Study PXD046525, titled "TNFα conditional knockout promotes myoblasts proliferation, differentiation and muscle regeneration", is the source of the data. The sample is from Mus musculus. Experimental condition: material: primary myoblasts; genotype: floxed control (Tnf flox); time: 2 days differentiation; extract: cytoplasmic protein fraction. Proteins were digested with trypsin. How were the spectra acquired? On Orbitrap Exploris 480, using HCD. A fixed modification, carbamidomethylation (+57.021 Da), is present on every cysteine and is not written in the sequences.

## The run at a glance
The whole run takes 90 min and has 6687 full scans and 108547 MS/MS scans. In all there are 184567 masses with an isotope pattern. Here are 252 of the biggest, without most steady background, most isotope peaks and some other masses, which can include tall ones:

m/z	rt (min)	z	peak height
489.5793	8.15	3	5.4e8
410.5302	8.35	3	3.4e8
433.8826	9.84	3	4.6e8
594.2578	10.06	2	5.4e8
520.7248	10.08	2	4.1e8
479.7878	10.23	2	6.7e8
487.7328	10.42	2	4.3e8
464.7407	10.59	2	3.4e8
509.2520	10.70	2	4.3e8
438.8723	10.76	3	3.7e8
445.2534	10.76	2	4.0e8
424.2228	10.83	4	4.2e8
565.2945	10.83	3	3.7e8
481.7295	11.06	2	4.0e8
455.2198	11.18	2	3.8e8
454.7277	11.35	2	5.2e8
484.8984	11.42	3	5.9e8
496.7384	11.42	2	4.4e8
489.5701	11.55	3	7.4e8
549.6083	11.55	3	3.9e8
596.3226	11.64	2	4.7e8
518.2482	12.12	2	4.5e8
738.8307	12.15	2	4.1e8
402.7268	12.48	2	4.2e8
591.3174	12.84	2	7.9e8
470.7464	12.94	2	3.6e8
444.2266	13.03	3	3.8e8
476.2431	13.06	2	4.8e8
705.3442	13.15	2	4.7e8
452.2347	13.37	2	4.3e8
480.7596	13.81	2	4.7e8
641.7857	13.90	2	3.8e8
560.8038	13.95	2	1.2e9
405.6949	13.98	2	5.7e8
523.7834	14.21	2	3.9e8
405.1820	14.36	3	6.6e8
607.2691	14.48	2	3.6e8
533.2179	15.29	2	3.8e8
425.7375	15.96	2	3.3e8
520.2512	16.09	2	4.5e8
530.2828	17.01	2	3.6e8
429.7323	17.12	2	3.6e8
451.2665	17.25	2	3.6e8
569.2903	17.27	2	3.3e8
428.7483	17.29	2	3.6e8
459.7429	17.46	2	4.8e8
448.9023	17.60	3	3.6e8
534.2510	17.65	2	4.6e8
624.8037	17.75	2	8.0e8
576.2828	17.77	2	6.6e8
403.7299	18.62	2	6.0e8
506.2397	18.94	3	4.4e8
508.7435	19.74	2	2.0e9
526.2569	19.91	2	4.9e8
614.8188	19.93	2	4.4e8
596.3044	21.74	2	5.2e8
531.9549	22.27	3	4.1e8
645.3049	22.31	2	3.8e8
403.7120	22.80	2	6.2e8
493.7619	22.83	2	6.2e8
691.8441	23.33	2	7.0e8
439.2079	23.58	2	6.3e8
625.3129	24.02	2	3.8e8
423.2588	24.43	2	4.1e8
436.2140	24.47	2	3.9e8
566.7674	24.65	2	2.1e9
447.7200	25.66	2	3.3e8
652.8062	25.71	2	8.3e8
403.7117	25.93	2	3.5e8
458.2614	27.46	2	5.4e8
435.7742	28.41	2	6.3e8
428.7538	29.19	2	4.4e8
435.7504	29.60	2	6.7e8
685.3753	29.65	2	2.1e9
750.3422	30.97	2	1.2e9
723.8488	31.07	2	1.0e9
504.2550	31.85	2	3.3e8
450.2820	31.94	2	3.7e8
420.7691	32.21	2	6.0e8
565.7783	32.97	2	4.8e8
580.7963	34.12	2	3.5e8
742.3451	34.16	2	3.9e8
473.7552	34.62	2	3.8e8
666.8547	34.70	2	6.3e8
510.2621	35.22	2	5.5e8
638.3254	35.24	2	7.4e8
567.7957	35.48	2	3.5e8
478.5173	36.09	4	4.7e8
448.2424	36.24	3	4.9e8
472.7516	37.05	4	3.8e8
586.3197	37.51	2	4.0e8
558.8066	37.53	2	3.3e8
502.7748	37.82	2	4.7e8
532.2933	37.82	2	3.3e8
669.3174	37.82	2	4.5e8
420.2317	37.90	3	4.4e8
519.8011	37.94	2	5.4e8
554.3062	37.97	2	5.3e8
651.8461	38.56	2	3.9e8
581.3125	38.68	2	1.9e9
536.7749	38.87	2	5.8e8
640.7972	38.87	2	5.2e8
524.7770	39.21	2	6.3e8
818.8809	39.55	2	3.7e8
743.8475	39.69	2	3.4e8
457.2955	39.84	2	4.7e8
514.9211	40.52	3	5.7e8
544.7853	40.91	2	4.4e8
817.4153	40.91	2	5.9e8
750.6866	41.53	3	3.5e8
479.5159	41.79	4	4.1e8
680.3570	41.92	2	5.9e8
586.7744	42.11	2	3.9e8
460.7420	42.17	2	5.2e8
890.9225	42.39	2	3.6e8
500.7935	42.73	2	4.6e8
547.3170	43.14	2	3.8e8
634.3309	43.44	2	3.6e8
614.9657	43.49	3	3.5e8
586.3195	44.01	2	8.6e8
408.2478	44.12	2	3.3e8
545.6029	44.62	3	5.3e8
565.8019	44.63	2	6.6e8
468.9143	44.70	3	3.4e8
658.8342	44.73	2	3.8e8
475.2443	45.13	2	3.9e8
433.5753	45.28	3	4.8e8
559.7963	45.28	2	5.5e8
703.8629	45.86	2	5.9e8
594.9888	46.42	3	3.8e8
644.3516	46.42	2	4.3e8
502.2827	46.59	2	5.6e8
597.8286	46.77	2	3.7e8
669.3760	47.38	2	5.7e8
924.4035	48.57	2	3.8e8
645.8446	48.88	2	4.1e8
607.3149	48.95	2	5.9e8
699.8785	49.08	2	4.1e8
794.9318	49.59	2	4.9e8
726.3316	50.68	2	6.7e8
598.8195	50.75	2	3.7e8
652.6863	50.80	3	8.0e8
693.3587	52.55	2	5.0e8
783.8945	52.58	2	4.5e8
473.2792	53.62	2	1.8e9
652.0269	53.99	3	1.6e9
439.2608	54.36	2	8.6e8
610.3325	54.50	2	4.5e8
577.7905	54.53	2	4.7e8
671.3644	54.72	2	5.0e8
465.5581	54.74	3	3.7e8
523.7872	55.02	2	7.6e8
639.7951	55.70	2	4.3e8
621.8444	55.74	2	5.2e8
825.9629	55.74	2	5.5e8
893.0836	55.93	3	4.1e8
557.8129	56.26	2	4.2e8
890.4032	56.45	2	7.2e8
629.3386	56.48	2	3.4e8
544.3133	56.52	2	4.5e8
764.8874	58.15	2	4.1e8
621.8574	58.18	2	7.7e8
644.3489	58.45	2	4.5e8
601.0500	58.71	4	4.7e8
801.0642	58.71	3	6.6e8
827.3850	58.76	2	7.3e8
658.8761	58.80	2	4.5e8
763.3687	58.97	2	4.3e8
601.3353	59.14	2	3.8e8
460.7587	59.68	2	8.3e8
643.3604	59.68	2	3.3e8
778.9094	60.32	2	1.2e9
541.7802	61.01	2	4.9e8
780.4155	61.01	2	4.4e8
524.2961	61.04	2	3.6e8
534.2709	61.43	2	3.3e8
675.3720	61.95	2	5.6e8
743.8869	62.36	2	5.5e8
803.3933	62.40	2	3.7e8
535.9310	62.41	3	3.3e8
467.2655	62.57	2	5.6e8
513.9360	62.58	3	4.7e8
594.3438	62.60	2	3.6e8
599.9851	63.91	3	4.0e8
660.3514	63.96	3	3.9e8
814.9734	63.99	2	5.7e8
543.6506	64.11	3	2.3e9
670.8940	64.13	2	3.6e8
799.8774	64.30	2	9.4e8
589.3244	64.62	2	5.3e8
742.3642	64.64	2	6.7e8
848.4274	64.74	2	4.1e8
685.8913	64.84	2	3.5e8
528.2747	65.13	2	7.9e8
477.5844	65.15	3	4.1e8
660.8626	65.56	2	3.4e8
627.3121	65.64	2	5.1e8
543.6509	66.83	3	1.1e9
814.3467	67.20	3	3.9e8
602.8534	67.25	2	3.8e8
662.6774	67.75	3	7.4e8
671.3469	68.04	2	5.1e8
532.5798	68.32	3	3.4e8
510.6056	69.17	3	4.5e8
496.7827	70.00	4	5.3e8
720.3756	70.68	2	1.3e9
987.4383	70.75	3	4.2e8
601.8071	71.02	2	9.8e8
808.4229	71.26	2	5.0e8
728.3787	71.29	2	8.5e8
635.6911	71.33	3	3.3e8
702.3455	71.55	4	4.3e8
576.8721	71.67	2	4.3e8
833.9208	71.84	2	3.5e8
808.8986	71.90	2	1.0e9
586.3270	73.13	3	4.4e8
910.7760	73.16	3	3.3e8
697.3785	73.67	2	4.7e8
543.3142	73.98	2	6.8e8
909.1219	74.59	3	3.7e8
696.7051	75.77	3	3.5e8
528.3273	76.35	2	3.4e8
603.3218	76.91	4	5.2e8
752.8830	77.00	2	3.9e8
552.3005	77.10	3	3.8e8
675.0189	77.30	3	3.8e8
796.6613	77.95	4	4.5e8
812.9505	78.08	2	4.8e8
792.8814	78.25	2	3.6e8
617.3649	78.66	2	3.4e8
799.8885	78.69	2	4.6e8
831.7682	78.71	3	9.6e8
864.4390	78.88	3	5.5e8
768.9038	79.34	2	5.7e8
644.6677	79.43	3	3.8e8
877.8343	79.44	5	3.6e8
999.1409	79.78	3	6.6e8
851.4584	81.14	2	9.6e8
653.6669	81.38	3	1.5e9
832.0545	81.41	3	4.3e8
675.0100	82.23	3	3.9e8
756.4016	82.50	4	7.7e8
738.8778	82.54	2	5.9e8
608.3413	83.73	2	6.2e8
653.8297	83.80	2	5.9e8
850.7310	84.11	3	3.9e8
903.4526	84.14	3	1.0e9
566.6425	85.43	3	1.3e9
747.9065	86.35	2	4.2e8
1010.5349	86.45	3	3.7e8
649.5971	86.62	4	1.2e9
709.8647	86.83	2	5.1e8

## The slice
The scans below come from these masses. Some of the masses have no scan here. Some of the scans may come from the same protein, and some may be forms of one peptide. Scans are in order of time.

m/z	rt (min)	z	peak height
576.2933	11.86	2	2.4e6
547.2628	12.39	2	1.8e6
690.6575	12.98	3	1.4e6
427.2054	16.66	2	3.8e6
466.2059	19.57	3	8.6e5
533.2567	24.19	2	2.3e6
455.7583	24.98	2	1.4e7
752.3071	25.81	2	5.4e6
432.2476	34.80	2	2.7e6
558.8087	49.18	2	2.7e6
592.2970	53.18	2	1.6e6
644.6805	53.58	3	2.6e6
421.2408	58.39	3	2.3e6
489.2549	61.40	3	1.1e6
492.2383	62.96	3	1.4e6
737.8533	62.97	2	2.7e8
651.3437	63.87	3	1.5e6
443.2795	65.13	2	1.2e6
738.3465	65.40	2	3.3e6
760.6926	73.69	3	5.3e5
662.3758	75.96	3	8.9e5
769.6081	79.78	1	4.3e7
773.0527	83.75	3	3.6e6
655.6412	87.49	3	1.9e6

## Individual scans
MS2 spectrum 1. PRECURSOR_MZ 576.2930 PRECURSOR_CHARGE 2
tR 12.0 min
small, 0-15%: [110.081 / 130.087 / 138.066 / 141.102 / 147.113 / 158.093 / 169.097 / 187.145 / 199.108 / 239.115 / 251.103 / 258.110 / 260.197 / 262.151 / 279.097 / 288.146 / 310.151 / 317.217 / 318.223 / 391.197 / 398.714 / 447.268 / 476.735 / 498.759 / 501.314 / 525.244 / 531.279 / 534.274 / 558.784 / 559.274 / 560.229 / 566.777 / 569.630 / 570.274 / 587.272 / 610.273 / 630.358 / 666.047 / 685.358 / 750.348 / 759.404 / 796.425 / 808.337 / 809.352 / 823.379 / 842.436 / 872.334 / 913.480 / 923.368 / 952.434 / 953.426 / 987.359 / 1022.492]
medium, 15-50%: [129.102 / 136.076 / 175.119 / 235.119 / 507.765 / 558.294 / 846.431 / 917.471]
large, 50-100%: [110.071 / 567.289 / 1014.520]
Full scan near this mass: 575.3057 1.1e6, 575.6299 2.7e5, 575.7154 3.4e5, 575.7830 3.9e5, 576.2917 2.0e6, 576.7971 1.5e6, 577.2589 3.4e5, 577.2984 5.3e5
Labelled peaks: 110.071 imm. H; 141.102 int. PA-CO; 158.093 y1-NH3; 169.097 int. PA; 175.119 y1; 235.119 b2; 288.146 b3-H2O; 498.759 y9-H2O^2; 501.314 y4; 507.765 y9^2; 567.289 p-H2O^2; 630.358 y5; 750.348 b7; 759.404 y6; 846.431 y7; 917.471 y8; 1014.520 y9
Ranking: {"HPASEEVNLR": "99%"}

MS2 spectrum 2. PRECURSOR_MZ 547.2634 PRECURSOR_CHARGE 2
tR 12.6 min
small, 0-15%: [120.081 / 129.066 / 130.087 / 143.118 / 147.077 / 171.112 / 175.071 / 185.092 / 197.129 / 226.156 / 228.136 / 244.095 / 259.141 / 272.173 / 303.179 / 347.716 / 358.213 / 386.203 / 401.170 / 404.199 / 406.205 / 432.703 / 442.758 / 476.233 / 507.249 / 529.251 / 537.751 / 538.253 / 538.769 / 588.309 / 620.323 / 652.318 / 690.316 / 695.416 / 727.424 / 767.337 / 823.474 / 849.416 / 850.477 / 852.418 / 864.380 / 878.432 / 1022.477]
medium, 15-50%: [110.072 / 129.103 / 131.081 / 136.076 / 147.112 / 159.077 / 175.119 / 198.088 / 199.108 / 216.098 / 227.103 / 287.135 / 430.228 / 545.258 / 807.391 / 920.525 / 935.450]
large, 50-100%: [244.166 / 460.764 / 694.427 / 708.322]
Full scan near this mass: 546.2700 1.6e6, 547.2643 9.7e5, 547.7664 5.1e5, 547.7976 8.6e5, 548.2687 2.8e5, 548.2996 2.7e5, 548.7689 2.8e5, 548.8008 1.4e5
Labelled peaks: 129.066 int. GA; 129.103 y1-H2O; 130.087 y1-NH3; 131.081 a2; 136.076 imm. Y; 143.118 int. AV-CO; 147.112 y1; 159.077 b2; 171.112 int. AV; 198.088 b3-H2O; 199.108 int. EP-CO; 216.098 b3; 226.156 y2-H2O; 227.103 int. EP; 228.136 int. GAV; 244.166 y2; 259.141 a4; 287.135 b4; 386.203 b5; 404.199 y7^2; 430.228 y4; 538.253 p-H2O^2; 545.258 y5; 690.316 y6-H2O; 708.322 y6; 807.391 y7; 878.432 y8; 935.450 y9; 1022.477 y10
Ranking: {"ASGAVYN(deam)GEPK": "99%"}

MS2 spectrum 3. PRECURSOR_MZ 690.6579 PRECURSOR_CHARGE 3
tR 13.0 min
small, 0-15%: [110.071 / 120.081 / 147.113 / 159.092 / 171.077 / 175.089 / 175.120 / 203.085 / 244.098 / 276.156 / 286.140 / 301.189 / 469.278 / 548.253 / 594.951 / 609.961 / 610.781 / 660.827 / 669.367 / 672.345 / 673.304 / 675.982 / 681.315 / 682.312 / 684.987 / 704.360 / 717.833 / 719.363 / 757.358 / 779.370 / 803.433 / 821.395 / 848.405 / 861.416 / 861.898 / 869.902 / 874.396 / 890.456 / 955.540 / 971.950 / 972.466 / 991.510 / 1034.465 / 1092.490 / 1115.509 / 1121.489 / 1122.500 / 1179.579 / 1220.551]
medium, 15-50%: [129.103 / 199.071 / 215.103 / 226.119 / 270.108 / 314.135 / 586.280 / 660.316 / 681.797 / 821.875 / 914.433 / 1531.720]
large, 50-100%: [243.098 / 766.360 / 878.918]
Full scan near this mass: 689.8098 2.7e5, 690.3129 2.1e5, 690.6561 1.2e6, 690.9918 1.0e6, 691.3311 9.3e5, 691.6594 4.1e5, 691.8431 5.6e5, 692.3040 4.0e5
Labelled peaks: 129.103 y1-H2O; 147.113 y1; 215.103 a2; 226.119 int. PQ; 243.098 b2; 276.156 y2; 286.140 a3; 314.135 b3; 586.280 y15^3; 609.961 y16^3; 610.781 y10^2; 660.316 y11^2; 684.987 p-NH3^3; 717.833 y12^2; 719.363 y6; 757.358 y13-H2O^2; 766.360 y13^2; 821.395 y14-H2O^2; 821.875 y14-NH3^2; 848.405 y7; 869.902 y15-H2O^2; 878.918 y15^2; 914.433 y16^2; 971.950 y17^2; 1092.490 y9; 1220.551 y10; 1531.720 y13
Ranking: {"(+26)-TDAPQPDVKDEEGKEEEK": "65%", "something else": "35%"}

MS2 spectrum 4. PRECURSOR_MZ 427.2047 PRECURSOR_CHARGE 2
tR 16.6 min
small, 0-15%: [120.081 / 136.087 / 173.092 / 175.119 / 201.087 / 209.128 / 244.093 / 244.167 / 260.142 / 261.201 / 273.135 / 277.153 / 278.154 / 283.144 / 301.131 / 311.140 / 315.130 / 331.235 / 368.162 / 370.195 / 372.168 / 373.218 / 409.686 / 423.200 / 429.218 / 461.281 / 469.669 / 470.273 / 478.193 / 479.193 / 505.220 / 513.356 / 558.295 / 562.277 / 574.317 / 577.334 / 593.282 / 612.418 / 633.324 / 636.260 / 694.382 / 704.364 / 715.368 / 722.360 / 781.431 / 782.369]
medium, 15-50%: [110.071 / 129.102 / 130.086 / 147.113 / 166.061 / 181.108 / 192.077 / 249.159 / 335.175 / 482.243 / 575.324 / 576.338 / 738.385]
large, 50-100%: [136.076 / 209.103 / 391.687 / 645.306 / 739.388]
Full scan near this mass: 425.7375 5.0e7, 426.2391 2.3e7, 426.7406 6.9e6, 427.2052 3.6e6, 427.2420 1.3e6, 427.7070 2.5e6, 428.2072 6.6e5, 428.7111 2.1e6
Labelled peaks: 110.071 imm. H; 120.081 imm. F; 129.102 y1-H2O; 130.086 y1-NH3; 136.076 imm. Y; 147.113 y1; 181.108 a2; 209.103 b2; 260.142 y2-H2O; 273.135 int. HY-CO; 278.154 y2; 283.144 int. YF-CO; 301.131 int. HY; 311.140 int. YF; 335.175 y3; 368.162 int. YFG; 372.168 b3; 391.687 y6^2; 482.243 y4; 505.220 int. HYFG; 645.306 y5; 782.369 y6
Ranking: {"AHYFGMK": "99%"}

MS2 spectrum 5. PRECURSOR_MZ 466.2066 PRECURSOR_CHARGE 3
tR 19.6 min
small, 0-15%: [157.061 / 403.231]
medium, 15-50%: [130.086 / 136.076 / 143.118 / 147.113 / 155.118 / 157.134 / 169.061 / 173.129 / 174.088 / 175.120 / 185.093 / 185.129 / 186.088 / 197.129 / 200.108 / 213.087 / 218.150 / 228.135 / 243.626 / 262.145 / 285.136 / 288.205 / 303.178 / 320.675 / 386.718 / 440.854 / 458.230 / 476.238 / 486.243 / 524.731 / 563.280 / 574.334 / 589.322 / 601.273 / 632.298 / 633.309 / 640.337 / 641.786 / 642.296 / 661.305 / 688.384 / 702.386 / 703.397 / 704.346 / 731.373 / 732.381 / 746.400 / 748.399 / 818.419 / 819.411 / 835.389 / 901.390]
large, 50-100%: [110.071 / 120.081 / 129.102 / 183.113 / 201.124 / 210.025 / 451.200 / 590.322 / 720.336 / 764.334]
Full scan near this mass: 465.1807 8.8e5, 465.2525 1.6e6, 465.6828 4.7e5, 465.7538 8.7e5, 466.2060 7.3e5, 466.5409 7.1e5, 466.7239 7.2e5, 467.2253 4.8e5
Labelled peaks: 110.071 imm. H; 120.081 imm. F; 136.076 imm. Y; 174.088 a2; 175.120 y1; 200.108 y3^2; 243.626 y4^2; 451.200 y7^2; 486.243 y4; 524.731 y8^2; 601.273 y5; 641.786 y10^2; 764.334 y6; 901.390 y7
Ranking: {"NSFFHYDSHSR": "99%"}

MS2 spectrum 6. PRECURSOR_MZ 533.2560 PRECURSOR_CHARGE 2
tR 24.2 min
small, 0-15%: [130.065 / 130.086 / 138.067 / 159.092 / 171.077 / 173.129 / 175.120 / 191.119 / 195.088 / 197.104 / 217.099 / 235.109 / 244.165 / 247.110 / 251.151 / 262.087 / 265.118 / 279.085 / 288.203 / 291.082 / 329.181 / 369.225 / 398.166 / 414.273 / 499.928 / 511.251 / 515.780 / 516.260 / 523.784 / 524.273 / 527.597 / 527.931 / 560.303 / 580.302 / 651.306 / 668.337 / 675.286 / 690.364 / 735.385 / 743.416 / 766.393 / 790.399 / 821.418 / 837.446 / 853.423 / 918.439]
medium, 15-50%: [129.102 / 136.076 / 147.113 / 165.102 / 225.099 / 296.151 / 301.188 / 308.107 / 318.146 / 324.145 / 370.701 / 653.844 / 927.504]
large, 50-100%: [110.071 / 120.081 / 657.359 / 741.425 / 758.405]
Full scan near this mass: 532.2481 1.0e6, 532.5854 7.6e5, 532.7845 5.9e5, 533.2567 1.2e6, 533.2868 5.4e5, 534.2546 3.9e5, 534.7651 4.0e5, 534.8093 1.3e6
Labelled peaks: 120.081 imm. F; 129.102 y1-H2O; 130.086 y1-NH3; 147.113 y1; 308.107 b2; 329.181 y6^2; 370.701 y7-H2O^2; 398.166 int. PGDQ; 511.251 int. PGDQI; 560.303 y5; 657.359 y6; 758.405 y7; 918.439 y8
Ranking: {"FCTPGDQIK": "99%"}
Likely interfering peptide: HWGGNVLGPK (2+), giving 244.165 y2; 301.188 y3; 324.145 b2; 414.273 y4; 741.425 y8; 927.504 y9

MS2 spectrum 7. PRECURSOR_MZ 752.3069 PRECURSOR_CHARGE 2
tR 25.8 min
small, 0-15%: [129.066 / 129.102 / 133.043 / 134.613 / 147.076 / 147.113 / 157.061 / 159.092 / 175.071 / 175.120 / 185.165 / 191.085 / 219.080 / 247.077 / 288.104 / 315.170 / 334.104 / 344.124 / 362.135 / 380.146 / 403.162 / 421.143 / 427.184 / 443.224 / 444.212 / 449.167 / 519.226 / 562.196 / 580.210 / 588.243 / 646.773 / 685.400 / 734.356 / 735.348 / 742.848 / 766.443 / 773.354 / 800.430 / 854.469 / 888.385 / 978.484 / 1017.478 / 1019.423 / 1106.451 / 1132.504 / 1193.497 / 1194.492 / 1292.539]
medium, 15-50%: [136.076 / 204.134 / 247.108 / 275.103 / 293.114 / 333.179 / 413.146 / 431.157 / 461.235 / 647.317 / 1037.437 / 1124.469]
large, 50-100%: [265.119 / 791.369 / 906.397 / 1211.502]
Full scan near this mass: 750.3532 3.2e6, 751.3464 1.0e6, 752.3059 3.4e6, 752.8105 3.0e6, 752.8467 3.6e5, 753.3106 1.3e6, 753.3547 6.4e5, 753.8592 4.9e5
Labelled peaks: 129.102 y1-H2O; 136.076 imm. Y; 147.076 int. SS-CO; 147.113 y1; 157.061 int. SS-H2O; 159.092 imm. W; 175.071 int. SS; 191.085 int. SM-CO; 204.134 y2; 219.080 int. SM; 247.077 int. MD; 265.119 a2; 275.103 b2-H2O; 293.114 b2; 315.170 y3-H2O; 333.179 y3; 362.135 b3-H2O; 380.146 b3; 443.224 y4-H2O; 444.212 y4-NH3; 449.167 b4-H2O; 461.235 y4; 519.226 y9^2; 580.210 b5-H2O; 647.317 y5; 773.354 y7-H2O; 791.369 y7; 888.385 y8-H2O; 906.397 y8; 1019.423 y9-H2O; 1037.437 y9; 1106.451 y10-H2O; 1124.469 y10; 1193.497 y11-H2O; 1194.492 y11-H2O isotope; 1211.502 y11
Ranking: {"EYSSMDGSWQEGK": "99%"}

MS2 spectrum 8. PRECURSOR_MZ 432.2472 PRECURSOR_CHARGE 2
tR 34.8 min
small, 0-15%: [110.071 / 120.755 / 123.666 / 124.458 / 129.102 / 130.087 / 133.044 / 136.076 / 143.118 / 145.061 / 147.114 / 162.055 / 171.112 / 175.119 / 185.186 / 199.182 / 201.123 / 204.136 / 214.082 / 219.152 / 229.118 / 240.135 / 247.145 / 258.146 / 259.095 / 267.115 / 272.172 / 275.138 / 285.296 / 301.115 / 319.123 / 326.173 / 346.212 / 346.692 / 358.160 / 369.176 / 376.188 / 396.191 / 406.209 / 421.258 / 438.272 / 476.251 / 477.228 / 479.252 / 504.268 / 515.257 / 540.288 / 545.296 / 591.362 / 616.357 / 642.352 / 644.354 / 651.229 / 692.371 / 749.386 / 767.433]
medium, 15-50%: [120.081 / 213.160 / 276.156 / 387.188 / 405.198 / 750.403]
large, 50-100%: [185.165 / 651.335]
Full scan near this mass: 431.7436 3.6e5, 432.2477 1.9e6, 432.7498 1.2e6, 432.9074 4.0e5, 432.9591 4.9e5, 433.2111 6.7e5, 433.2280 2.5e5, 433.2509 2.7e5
Labelled peaks: 120.081 imm. F; 129.102 y1-H2O; 130.087 y1-NH3; 147.114 y1; 185.165 a2; 201.123 int. VE-CO; 213.160 b2; 229.118 int. VE; 247.145 int. VF; 258.146 y2-H2O; 259.095 int. EE; 276.156 y2; 326.173 y5^2; 346.212 int. VFV; 358.160 int. VEE; 376.188 int. FVE; 387.188 y3-H2O; 405.198 y3; 504.268 y4; 651.335 y5; 750.403 y6
Ranking: {"LVFVEEK": "95%", "LVFLDEK": "5%"}
More than one peptide fits the precursor and some of the fragments.

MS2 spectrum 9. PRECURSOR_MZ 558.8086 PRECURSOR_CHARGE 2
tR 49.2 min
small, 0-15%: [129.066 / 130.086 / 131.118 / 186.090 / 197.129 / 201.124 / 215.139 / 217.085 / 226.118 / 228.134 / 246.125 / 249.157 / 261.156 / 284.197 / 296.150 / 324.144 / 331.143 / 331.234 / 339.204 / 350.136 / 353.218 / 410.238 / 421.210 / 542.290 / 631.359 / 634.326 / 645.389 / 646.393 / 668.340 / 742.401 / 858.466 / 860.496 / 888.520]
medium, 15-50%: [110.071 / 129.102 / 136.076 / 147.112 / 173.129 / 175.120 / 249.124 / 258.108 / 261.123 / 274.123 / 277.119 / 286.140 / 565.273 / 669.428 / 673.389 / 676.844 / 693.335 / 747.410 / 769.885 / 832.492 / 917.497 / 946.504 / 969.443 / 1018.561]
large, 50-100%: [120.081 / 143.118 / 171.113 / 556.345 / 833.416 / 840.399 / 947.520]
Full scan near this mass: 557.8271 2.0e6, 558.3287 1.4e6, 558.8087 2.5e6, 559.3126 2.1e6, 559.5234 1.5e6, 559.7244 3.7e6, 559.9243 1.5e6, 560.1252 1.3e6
Labelled peaks: 129.102 y1-H2O; 130.086 y1-NH3; 143.118 a2; 147.112 y1; 171.113 b2; 284.197 b3; 542.290 y5-H2O; 673.389 y6; 833.416 y7; 946.504 y8
Ranking: {"GLLCLPSTQK": "90%"}
Likely interfering peptide: VADYIPQLAK (2+), giving 286.140 b3; 331.234 y3; 556.345 y5; 669.428 y6; 832.492 y7; 947.520 y8; 1018.561 y9

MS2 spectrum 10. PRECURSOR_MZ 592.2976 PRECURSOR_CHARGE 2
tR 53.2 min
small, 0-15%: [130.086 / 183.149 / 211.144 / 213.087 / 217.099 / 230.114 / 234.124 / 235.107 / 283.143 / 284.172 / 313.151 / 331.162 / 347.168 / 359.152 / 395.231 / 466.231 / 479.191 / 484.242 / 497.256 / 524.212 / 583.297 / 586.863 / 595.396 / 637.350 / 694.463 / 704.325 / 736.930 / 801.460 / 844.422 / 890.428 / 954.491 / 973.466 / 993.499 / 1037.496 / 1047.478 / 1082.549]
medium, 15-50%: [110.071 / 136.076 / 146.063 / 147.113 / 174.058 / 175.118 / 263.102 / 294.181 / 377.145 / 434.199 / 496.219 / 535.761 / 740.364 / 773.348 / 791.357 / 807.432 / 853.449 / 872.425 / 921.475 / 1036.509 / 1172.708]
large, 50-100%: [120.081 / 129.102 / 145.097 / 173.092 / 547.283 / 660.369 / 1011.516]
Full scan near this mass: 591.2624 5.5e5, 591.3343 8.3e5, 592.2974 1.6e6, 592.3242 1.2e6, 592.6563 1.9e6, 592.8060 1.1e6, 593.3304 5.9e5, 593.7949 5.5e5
Labelled peaks: 120.081 imm. F; 175.118 y1; 235.107 a2; 263.102 b2; 347.168 y3; 377.145 b3; 434.199 y4; 496.219 a4; 524.212 b4; 547.283 y5; 660.369 y6; 807.432 y7; 921.475 y8; 1036.509 y9
Ranking: {"FDNFIISGDR": "90%"}

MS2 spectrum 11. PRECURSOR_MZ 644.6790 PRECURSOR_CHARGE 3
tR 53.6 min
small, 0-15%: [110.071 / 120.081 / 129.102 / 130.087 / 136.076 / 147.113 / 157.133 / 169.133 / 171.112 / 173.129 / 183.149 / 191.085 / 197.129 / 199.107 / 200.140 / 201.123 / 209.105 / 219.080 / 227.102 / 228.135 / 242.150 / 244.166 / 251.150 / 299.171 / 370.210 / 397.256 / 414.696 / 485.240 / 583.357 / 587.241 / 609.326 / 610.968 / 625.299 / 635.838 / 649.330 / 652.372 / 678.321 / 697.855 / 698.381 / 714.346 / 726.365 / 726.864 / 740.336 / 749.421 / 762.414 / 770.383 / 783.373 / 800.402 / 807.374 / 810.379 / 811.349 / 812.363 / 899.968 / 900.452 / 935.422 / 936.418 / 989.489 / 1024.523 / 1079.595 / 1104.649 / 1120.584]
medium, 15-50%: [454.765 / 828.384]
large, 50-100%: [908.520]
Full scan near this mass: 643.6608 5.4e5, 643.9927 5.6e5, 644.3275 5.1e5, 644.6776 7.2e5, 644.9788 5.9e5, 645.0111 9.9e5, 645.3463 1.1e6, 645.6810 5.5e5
Labelled peaks: 110.071 imm. H; 129.102 y1-H2O; 130.087 y1-NH3; 147.113 y1; 169.133 int. PV-CO; 171.112 int. GL; 197.129 int. PV; 242.150 b3; 251.150 int. HI; 299.171 int. GLQ; 370.210 b4; 397.256 y3; 454.765 y8^2; 485.240 b5; 583.357 y5; 609.326 int. PVPLDS; 625.299 b7-H2O; 649.330 int. PLDSVH; 698.381 y6; 714.346 b8; 810.379 b9-H2O; 811.349 b9-NH3; 828.384 b9; 908.520 y8; 1104.649 y10
Ranking: {"AGLQDASANPVPLDSVHIK": "99%"}

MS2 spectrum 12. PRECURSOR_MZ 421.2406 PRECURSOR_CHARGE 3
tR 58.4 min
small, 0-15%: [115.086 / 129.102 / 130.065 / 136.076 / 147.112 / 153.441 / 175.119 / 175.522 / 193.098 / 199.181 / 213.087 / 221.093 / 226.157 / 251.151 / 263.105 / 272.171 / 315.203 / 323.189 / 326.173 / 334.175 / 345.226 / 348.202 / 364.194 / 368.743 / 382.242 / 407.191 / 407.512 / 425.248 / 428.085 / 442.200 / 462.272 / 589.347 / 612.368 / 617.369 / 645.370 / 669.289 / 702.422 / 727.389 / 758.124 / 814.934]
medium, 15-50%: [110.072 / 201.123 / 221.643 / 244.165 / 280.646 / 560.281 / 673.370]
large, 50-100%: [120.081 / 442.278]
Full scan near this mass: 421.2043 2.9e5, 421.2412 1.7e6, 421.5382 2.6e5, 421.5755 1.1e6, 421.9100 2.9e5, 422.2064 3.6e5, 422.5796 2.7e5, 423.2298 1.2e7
Labelled peaks: 110.072 imm. H; 120.081 imm. F; 175.119 y1; 213.087 int. PD; 221.643 y4^2; 251.151 int. LH; 280.646 b5^2; 326.173 int. PDI; 345.226 y3; 348.202 b3; 425.248 y4-NH3; 442.278 y4; 560.281 b5; 589.347 y5; 645.370 a6; 673.370 b6
Ranking: {"PLHPDIFPGLR": "99%"}

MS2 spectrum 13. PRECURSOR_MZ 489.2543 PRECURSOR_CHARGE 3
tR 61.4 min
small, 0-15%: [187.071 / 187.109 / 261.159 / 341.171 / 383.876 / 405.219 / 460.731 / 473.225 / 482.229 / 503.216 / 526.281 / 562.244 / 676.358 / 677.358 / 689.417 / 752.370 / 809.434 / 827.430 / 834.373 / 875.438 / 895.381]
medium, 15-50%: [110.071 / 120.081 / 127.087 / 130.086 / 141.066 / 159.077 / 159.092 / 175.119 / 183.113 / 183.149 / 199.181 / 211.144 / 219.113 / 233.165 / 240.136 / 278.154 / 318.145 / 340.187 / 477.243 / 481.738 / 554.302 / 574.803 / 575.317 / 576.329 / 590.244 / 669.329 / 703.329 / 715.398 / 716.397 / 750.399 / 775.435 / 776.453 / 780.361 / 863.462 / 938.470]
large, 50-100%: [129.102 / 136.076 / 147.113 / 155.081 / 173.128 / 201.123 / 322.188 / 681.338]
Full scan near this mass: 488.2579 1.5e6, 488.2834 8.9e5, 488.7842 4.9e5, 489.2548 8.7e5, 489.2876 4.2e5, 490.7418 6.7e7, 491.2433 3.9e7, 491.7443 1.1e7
Labelled peaks: 120.081 imm. F; 127.087 a2; 136.076 imm. Y; 155.081 b2; 175.119 y1; 219.113 y3^2; 318.145 b3; 322.188 y2; 340.187 int. PLE; 341.171 y5^2; 405.219 y6^2; 460.731 y7-H2O^2; 526.281 y8^2; 574.803 y9^2; 681.338 y5; 809.434 y6; 938.470 y7
Ranking: {"(+26)-AGYPLEKPFDFR": "80%", "something else": "20%"}

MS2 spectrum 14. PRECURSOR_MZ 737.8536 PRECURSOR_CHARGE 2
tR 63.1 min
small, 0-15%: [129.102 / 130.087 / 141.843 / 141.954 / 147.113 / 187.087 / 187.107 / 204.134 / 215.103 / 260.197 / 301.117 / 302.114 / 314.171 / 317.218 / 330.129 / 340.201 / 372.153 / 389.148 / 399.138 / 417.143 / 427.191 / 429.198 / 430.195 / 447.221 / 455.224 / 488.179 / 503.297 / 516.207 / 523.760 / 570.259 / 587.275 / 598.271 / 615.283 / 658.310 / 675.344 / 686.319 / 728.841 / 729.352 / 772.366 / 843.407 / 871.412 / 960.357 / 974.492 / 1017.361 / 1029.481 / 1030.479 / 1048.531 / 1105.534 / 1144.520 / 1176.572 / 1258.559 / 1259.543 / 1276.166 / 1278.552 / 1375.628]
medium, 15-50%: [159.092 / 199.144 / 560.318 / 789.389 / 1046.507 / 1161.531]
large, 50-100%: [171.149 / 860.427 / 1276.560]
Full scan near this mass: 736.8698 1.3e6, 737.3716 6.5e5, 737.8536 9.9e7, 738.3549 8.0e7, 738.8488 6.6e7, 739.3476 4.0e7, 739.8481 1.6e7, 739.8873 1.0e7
Labelled peaks: 129.102 y1-H2O; 130.087 y1-NH3; 147.113 y1; 159.092 imm. W; 171.149 a2; 187.107 int. VD-CO; 199.144 b2; 215.103 int. VD; 260.197 y2; 301.117 int. AND; 302.114 int. DW; 314.171 b3; 317.218 y3; 330.129 int. VDD; 417.143 int. DDW; 429.198 b4; 488.179 int. DDWA; 503.297 y4; 516.207 int. VDDW; 523.760 y9^2; 560.318 y5; 615.283 b5; 675.344 y6; 686.319 b6; 728.841 p-H2O^2; 772.366 y7-NH3; 789.389 y7; 843.407 y8-NH3; 860.427 y8; 1029.481 y9-NH3; 1030.479 y9-NH3 isotope; 1046.507 y9; 1161.531 y10; 1258.559 y11-H2O; 1259.543 y11-NH3; 1276.560 y11; 1375.628 y12
Ranking: {"VVDDWANDGWGLK": "99%"}

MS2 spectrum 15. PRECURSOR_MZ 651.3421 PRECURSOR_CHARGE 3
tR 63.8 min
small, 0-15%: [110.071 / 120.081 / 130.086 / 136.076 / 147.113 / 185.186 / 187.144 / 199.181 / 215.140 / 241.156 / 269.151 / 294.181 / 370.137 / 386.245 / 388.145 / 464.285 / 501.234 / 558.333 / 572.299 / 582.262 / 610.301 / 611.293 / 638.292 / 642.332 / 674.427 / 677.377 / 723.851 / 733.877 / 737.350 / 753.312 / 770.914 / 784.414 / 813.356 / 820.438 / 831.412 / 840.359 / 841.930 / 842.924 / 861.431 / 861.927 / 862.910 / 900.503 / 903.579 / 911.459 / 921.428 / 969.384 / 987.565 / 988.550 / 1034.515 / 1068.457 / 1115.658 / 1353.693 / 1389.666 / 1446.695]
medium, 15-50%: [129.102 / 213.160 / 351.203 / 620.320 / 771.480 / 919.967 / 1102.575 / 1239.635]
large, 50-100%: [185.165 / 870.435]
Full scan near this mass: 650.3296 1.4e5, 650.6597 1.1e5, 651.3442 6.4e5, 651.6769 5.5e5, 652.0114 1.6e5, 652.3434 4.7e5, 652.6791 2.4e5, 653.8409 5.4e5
Labelled peaks: 110.071 imm. H; 120.081 imm. F; 129.102 y1-H2O; 130.086 y1-NH3; 147.113 y1; 185.165 a2; 213.160 b2; 294.181 y2; 351.203 y3; 386.245 y7^2; 388.145 int. GDTN; 464.285 y4; 582.262 b11-H2O^2; 620.320 y11^2; 674.427 y6; 733.877 y13^2; 771.480 y7; 784.414 y14^2; 841.930 y15^2; 861.431 y16-H2O^2; 861.927 y16-NH3^2; 870.435 y16^2; 900.503 y8; 911.459 y17-NH3^2; 919.967 y17^2; 987.565 y9; 1102.575 y10; 1239.635 y11
Ranking: {"LVGDTNIHDSEPPLLGFK": "99%"}

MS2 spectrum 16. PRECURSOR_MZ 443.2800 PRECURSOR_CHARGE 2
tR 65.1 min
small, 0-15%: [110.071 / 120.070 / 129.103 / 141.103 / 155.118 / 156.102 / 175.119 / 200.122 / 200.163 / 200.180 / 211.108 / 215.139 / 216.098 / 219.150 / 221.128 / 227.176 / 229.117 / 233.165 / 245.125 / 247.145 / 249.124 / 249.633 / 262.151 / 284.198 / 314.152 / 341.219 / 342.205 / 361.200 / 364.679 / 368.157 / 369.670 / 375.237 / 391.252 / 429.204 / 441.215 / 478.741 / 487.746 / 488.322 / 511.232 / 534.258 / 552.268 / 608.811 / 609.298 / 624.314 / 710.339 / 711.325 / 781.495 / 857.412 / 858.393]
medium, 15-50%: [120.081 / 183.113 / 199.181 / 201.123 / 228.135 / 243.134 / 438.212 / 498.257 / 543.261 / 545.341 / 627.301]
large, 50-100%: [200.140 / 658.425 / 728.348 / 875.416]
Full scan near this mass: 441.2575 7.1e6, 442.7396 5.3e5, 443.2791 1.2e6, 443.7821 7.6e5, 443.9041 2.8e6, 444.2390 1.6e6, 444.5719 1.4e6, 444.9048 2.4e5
Labelled peaks: 175.119 y1; 200.140 a2; 211.108 b2-NH3; 228.135 b2; 245.125 y2-NH3; 262.151 y2; 284.198 int. ILG; 341.219 b3; 375.237 y3; 488.322 y4; 545.341 y5; 658.425 y6
Ranking: {"NILGILSR": "99%"}
Likely interfering peptide: LLEVFTEHWR (3+), giving 227.176 b2; 361.200 y2; 498.257 y3; 627.301 y4; 728.348 y5; 875.416 y6

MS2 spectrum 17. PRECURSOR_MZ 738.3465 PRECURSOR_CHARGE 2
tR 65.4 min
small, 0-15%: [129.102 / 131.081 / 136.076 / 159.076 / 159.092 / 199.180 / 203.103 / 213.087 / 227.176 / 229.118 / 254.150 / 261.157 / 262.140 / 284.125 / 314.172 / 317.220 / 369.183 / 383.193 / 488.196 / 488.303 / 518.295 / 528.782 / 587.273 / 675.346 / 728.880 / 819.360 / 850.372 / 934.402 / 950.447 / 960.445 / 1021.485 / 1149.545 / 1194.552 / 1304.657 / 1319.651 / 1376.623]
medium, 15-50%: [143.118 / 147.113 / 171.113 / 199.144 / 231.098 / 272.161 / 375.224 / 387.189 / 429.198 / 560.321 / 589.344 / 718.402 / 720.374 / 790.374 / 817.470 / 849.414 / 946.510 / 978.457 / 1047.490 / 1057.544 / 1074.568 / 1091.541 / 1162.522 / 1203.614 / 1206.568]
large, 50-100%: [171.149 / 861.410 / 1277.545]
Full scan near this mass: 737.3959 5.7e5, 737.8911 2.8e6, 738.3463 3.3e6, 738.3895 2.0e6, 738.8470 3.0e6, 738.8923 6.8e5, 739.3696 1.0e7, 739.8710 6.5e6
Relative to scan 14, this peptide measures about 0.99 Da heavier. Recurring here: scan 14's b2, b3, b4, y1, y3, y5 and y6. Shifted by that mass: scan 14's y7 to 790.374, y8 to 861.410, y9 to 1047.490, y10 to 1162.522, y11 to 1277.545.
Labelled peaks: 129.102 y1-H2O; 147.113 y1; 159.092 imm. W; 171.149 a2; 199.144 b2; 314.172 b3; 317.220 y3; 429.198 b4; 560.321 y5; 675.346 y6; 790.374 y7; 861.410 y8; 1047.490 y9; 1162.522 y10; 1277.545 y11; 1376.623 y12
Ranking: {"VVDDWAN(deam)DGWGLK": "99%"}

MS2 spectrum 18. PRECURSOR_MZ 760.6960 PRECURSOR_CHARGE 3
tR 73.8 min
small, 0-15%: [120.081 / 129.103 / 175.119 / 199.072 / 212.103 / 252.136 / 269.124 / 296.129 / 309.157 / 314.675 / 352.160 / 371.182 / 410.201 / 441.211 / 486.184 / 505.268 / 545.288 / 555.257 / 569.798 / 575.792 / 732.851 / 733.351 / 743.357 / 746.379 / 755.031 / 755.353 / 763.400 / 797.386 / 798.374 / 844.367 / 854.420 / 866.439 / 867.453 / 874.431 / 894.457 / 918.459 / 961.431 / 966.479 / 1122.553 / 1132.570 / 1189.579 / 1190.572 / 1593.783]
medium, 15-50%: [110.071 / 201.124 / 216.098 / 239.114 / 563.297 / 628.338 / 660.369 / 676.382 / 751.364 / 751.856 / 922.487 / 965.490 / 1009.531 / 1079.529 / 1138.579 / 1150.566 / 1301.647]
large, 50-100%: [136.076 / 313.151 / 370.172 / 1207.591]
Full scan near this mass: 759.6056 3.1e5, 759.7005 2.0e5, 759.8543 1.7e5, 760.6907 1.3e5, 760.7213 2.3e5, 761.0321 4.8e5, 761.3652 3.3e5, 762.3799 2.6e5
Labelled peaks: 136.076 imm. Y; 175.119 y1; 212.103 b2-H2O; 486.184 b5-NH3; 505.268 y8^2; 569.798 y9^2; 660.369 y5; 732.851 y11^2; 755.031 p-NH3^3; 797.386 y12^2; 798.374 b8-H2O; 922.487 y7; 961.431 b9-H2O; 1009.531 y8; 1138.579 y9; 1301.647 y10
Ranking: {"QTSEGAIEYYESYVEDLKR": "90%"}

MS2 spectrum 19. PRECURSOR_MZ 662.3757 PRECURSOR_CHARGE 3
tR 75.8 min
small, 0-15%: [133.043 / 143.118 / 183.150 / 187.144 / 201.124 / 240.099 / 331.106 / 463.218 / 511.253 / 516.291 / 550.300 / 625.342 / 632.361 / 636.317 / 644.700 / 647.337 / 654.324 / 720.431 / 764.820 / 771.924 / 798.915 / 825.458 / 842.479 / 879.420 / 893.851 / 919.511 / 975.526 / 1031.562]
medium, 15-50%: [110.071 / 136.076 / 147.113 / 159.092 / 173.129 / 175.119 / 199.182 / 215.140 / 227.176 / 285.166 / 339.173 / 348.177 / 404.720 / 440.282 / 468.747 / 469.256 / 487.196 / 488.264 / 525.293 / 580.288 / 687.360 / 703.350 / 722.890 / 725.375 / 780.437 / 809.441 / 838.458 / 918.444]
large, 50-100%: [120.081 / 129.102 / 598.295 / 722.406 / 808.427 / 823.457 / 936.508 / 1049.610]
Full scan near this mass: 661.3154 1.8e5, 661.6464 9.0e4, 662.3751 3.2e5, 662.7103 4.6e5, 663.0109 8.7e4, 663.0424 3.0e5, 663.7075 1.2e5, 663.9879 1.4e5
Labelled peaks: 129.102 y1-H2O; 136.076 imm. Y; 147.113 y1; 187.144 int. LT-CO; 199.182 int. LL-CO; 215.140 int. LT; 227.176 int. LL; 285.166 b2; 339.173 b6-H2O^2; 348.177 b6^2; 404.720 b7^2; 463.218 int. TPTY; 468.747 b8^2; 511.253 b4; 516.291 b9-H2O^2; 525.293 b9^2; 580.288 b5-H2O; 598.295 b5; 632.361 b11^2; 722.406 y6; 722.890 b13-NH3^2; 780.437 a7; 808.427 b7; 823.457 y7; 842.479 y15-NH3^2; 919.511 y8-NH3; 936.508 b8; 1031.562 b9-H2O; 1049.610 y9
Ranking: {"RQPESPLQLLTPTYITK": "99%"}

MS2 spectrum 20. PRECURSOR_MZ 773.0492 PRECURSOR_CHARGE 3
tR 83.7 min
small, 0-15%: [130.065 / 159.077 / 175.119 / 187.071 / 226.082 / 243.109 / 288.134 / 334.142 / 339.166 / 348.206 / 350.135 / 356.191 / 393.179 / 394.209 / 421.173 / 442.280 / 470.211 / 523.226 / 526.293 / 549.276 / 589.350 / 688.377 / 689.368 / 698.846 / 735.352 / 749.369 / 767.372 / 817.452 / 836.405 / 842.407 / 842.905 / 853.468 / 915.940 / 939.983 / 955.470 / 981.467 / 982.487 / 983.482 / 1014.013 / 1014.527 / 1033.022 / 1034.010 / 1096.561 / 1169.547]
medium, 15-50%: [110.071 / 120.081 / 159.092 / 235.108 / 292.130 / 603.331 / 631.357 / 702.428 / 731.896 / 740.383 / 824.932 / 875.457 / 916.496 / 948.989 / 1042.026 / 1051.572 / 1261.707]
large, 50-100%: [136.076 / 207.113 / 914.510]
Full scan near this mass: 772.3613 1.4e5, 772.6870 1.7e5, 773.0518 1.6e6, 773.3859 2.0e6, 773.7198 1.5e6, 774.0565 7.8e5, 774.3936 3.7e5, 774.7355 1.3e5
Compared with scan 12, the neutral mass is about 1055.43 Da heavier. Recurring here: scan 12's y1, y4 and y5.
Labelled peaks: 110.071 imm. H; 120.081 imm. F; 136.076 imm. Y; 159.077 int. GE-CO; 159.092 imm. W; 175.119 y1; 187.071 int. GE; 207.113 a2; 235.108 b2; 288.134 int. TW; 292.130 b3; 334.142 int. GEF; 348.206 int. PLH; 350.135 int. YGE; 393.179 a4; 421.173 b4; 442.280 y4; 526.293 y9^2; 589.350 y5; 631.357 y11^2; 688.377 y12^2; 702.428 y6; 731.896 y13^2; 749.369 y19^3; 767.372 p-NH3^3; 817.452 y7; 824.932 y14^2; 875.457 y15^2; 914.510 y8; 939.983 y16-H2O^2; 948.989 y16^2; 1033.022 y18-H2O^2; 1042.026 y18^2; 1051.572 y9; 1261.707 y11
Ranking: {"AYGEFTWSNPLHPDIFPGLR": "99%"}

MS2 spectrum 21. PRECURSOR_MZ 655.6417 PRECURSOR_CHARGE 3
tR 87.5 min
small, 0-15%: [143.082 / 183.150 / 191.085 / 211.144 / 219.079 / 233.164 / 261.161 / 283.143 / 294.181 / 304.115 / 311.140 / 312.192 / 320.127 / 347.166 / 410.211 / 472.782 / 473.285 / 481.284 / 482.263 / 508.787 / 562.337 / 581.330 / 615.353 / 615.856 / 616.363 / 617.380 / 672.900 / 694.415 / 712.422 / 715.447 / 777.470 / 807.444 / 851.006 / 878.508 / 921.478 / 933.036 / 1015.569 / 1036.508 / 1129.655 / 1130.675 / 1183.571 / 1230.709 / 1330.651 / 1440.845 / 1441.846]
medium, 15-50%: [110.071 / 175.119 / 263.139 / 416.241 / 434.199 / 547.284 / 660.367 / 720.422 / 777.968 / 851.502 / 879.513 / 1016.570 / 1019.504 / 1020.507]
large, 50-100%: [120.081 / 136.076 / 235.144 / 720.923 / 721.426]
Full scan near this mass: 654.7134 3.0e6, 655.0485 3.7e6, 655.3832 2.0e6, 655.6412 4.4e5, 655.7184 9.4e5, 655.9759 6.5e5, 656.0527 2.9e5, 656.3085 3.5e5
Against scan 10, the neutral mass is about 781.32 Da heavier. Shared peaks include scan 10's y1, y3, y4, y5, y6, y8 and y9.
Labelled peaks: 120.081 imm. F; 175.119 y1; 191.085 a2; 219.079 b2; 304.115 int. TSD; 320.127 b3; 347.166 y3; 434.199 y4; 547.284 y5; 660.367 y6; 921.478 y8; 1036.508 y9; 1183.571 y10; 1330.651 y11
Ranking: {"SMTSDIFFDNFIISGDR": "99%"}

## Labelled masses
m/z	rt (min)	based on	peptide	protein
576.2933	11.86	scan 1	HPASEEVNLR	Parp4
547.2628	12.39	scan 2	ASGAVYN(deam)GEPK	Sgpl1
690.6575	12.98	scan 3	(+26)-TDAPQPDVKDEEGKEEEK (uncertain)	Canx, if the peptide is right
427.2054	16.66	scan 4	AHYFGMK	Sgpl1
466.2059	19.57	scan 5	NSFFHYDSHSR	Senp8
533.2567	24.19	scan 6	FCTPGDQIK	Parp4
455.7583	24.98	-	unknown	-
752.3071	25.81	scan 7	EYSSMDGSWQEGK	Sgpl1
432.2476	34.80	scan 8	LVFVEEK	Senp8
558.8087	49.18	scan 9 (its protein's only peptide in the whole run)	GLLCLPSTQK	Tcp11l2 (rests on one peptide)
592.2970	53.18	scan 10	FDNFIISGDR	Canx
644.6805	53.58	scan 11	AGLQDASANPVPLDSVHIK	Parp4
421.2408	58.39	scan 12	PLHPDIFPGLR	Sgpl1
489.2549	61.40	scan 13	(+26)-AGYPLEKPFDFR (uncertain)	Sgpl1, if the peptide is right
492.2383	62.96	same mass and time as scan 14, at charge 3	VVDDWANDGWGLK	Canx
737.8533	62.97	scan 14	VVDDWANDGWGLK	Canx
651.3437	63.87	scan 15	LVGDTNIHDSEPPLLGFK	Parp4
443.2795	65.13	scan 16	NILGILSR	Parp4
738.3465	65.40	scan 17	VVDDWAN(deam)DGWGLK	Canx
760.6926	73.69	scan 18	QTSEGAIEYYESYVEDLKR	Parp4
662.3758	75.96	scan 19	RQPESPLQLLTPTYITK	Senp8
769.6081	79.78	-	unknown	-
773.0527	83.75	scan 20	AYGEFTWSNPLHPDIFPGLR	Sgpl1
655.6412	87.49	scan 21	SMTSDIFFDNFIISGDR	Canx

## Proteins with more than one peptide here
- Scans 1, 6, 11, 15, 16 and 18: 6 peptides of Protein mono-ADP-ribosyltransferase PARP4 (Parp4, E9PYK3). These scans cover residues 199-217, 325-334, 437-444, 557-565, 604-622 and 1626-1643 of its 1969 residues.
- Scans 2, 4, 7, 12 and 20: 5 peptides of Sphingosine-1-phosphate lyase 1 (Sgpl1, Q8R0X7). These scans cover residues 132-155, 163-182 and 249-255 of its 568 residues. Scan 13 may belong here too.
- Scans 5, 8 and 19: 3 peptides of Sentrin-specific protease 8 (Senp8, Q9D2Z4). These scans cover residues 113-123, 147-153 and 181-197 of its 221 residues.
- Scans 10, 14, 17 and 21: 3 peptides of Calnexin (Canx, P35564). These scans cover residues 429-445 and 447-459 of its 591 residues. Scan 3 may belong here too.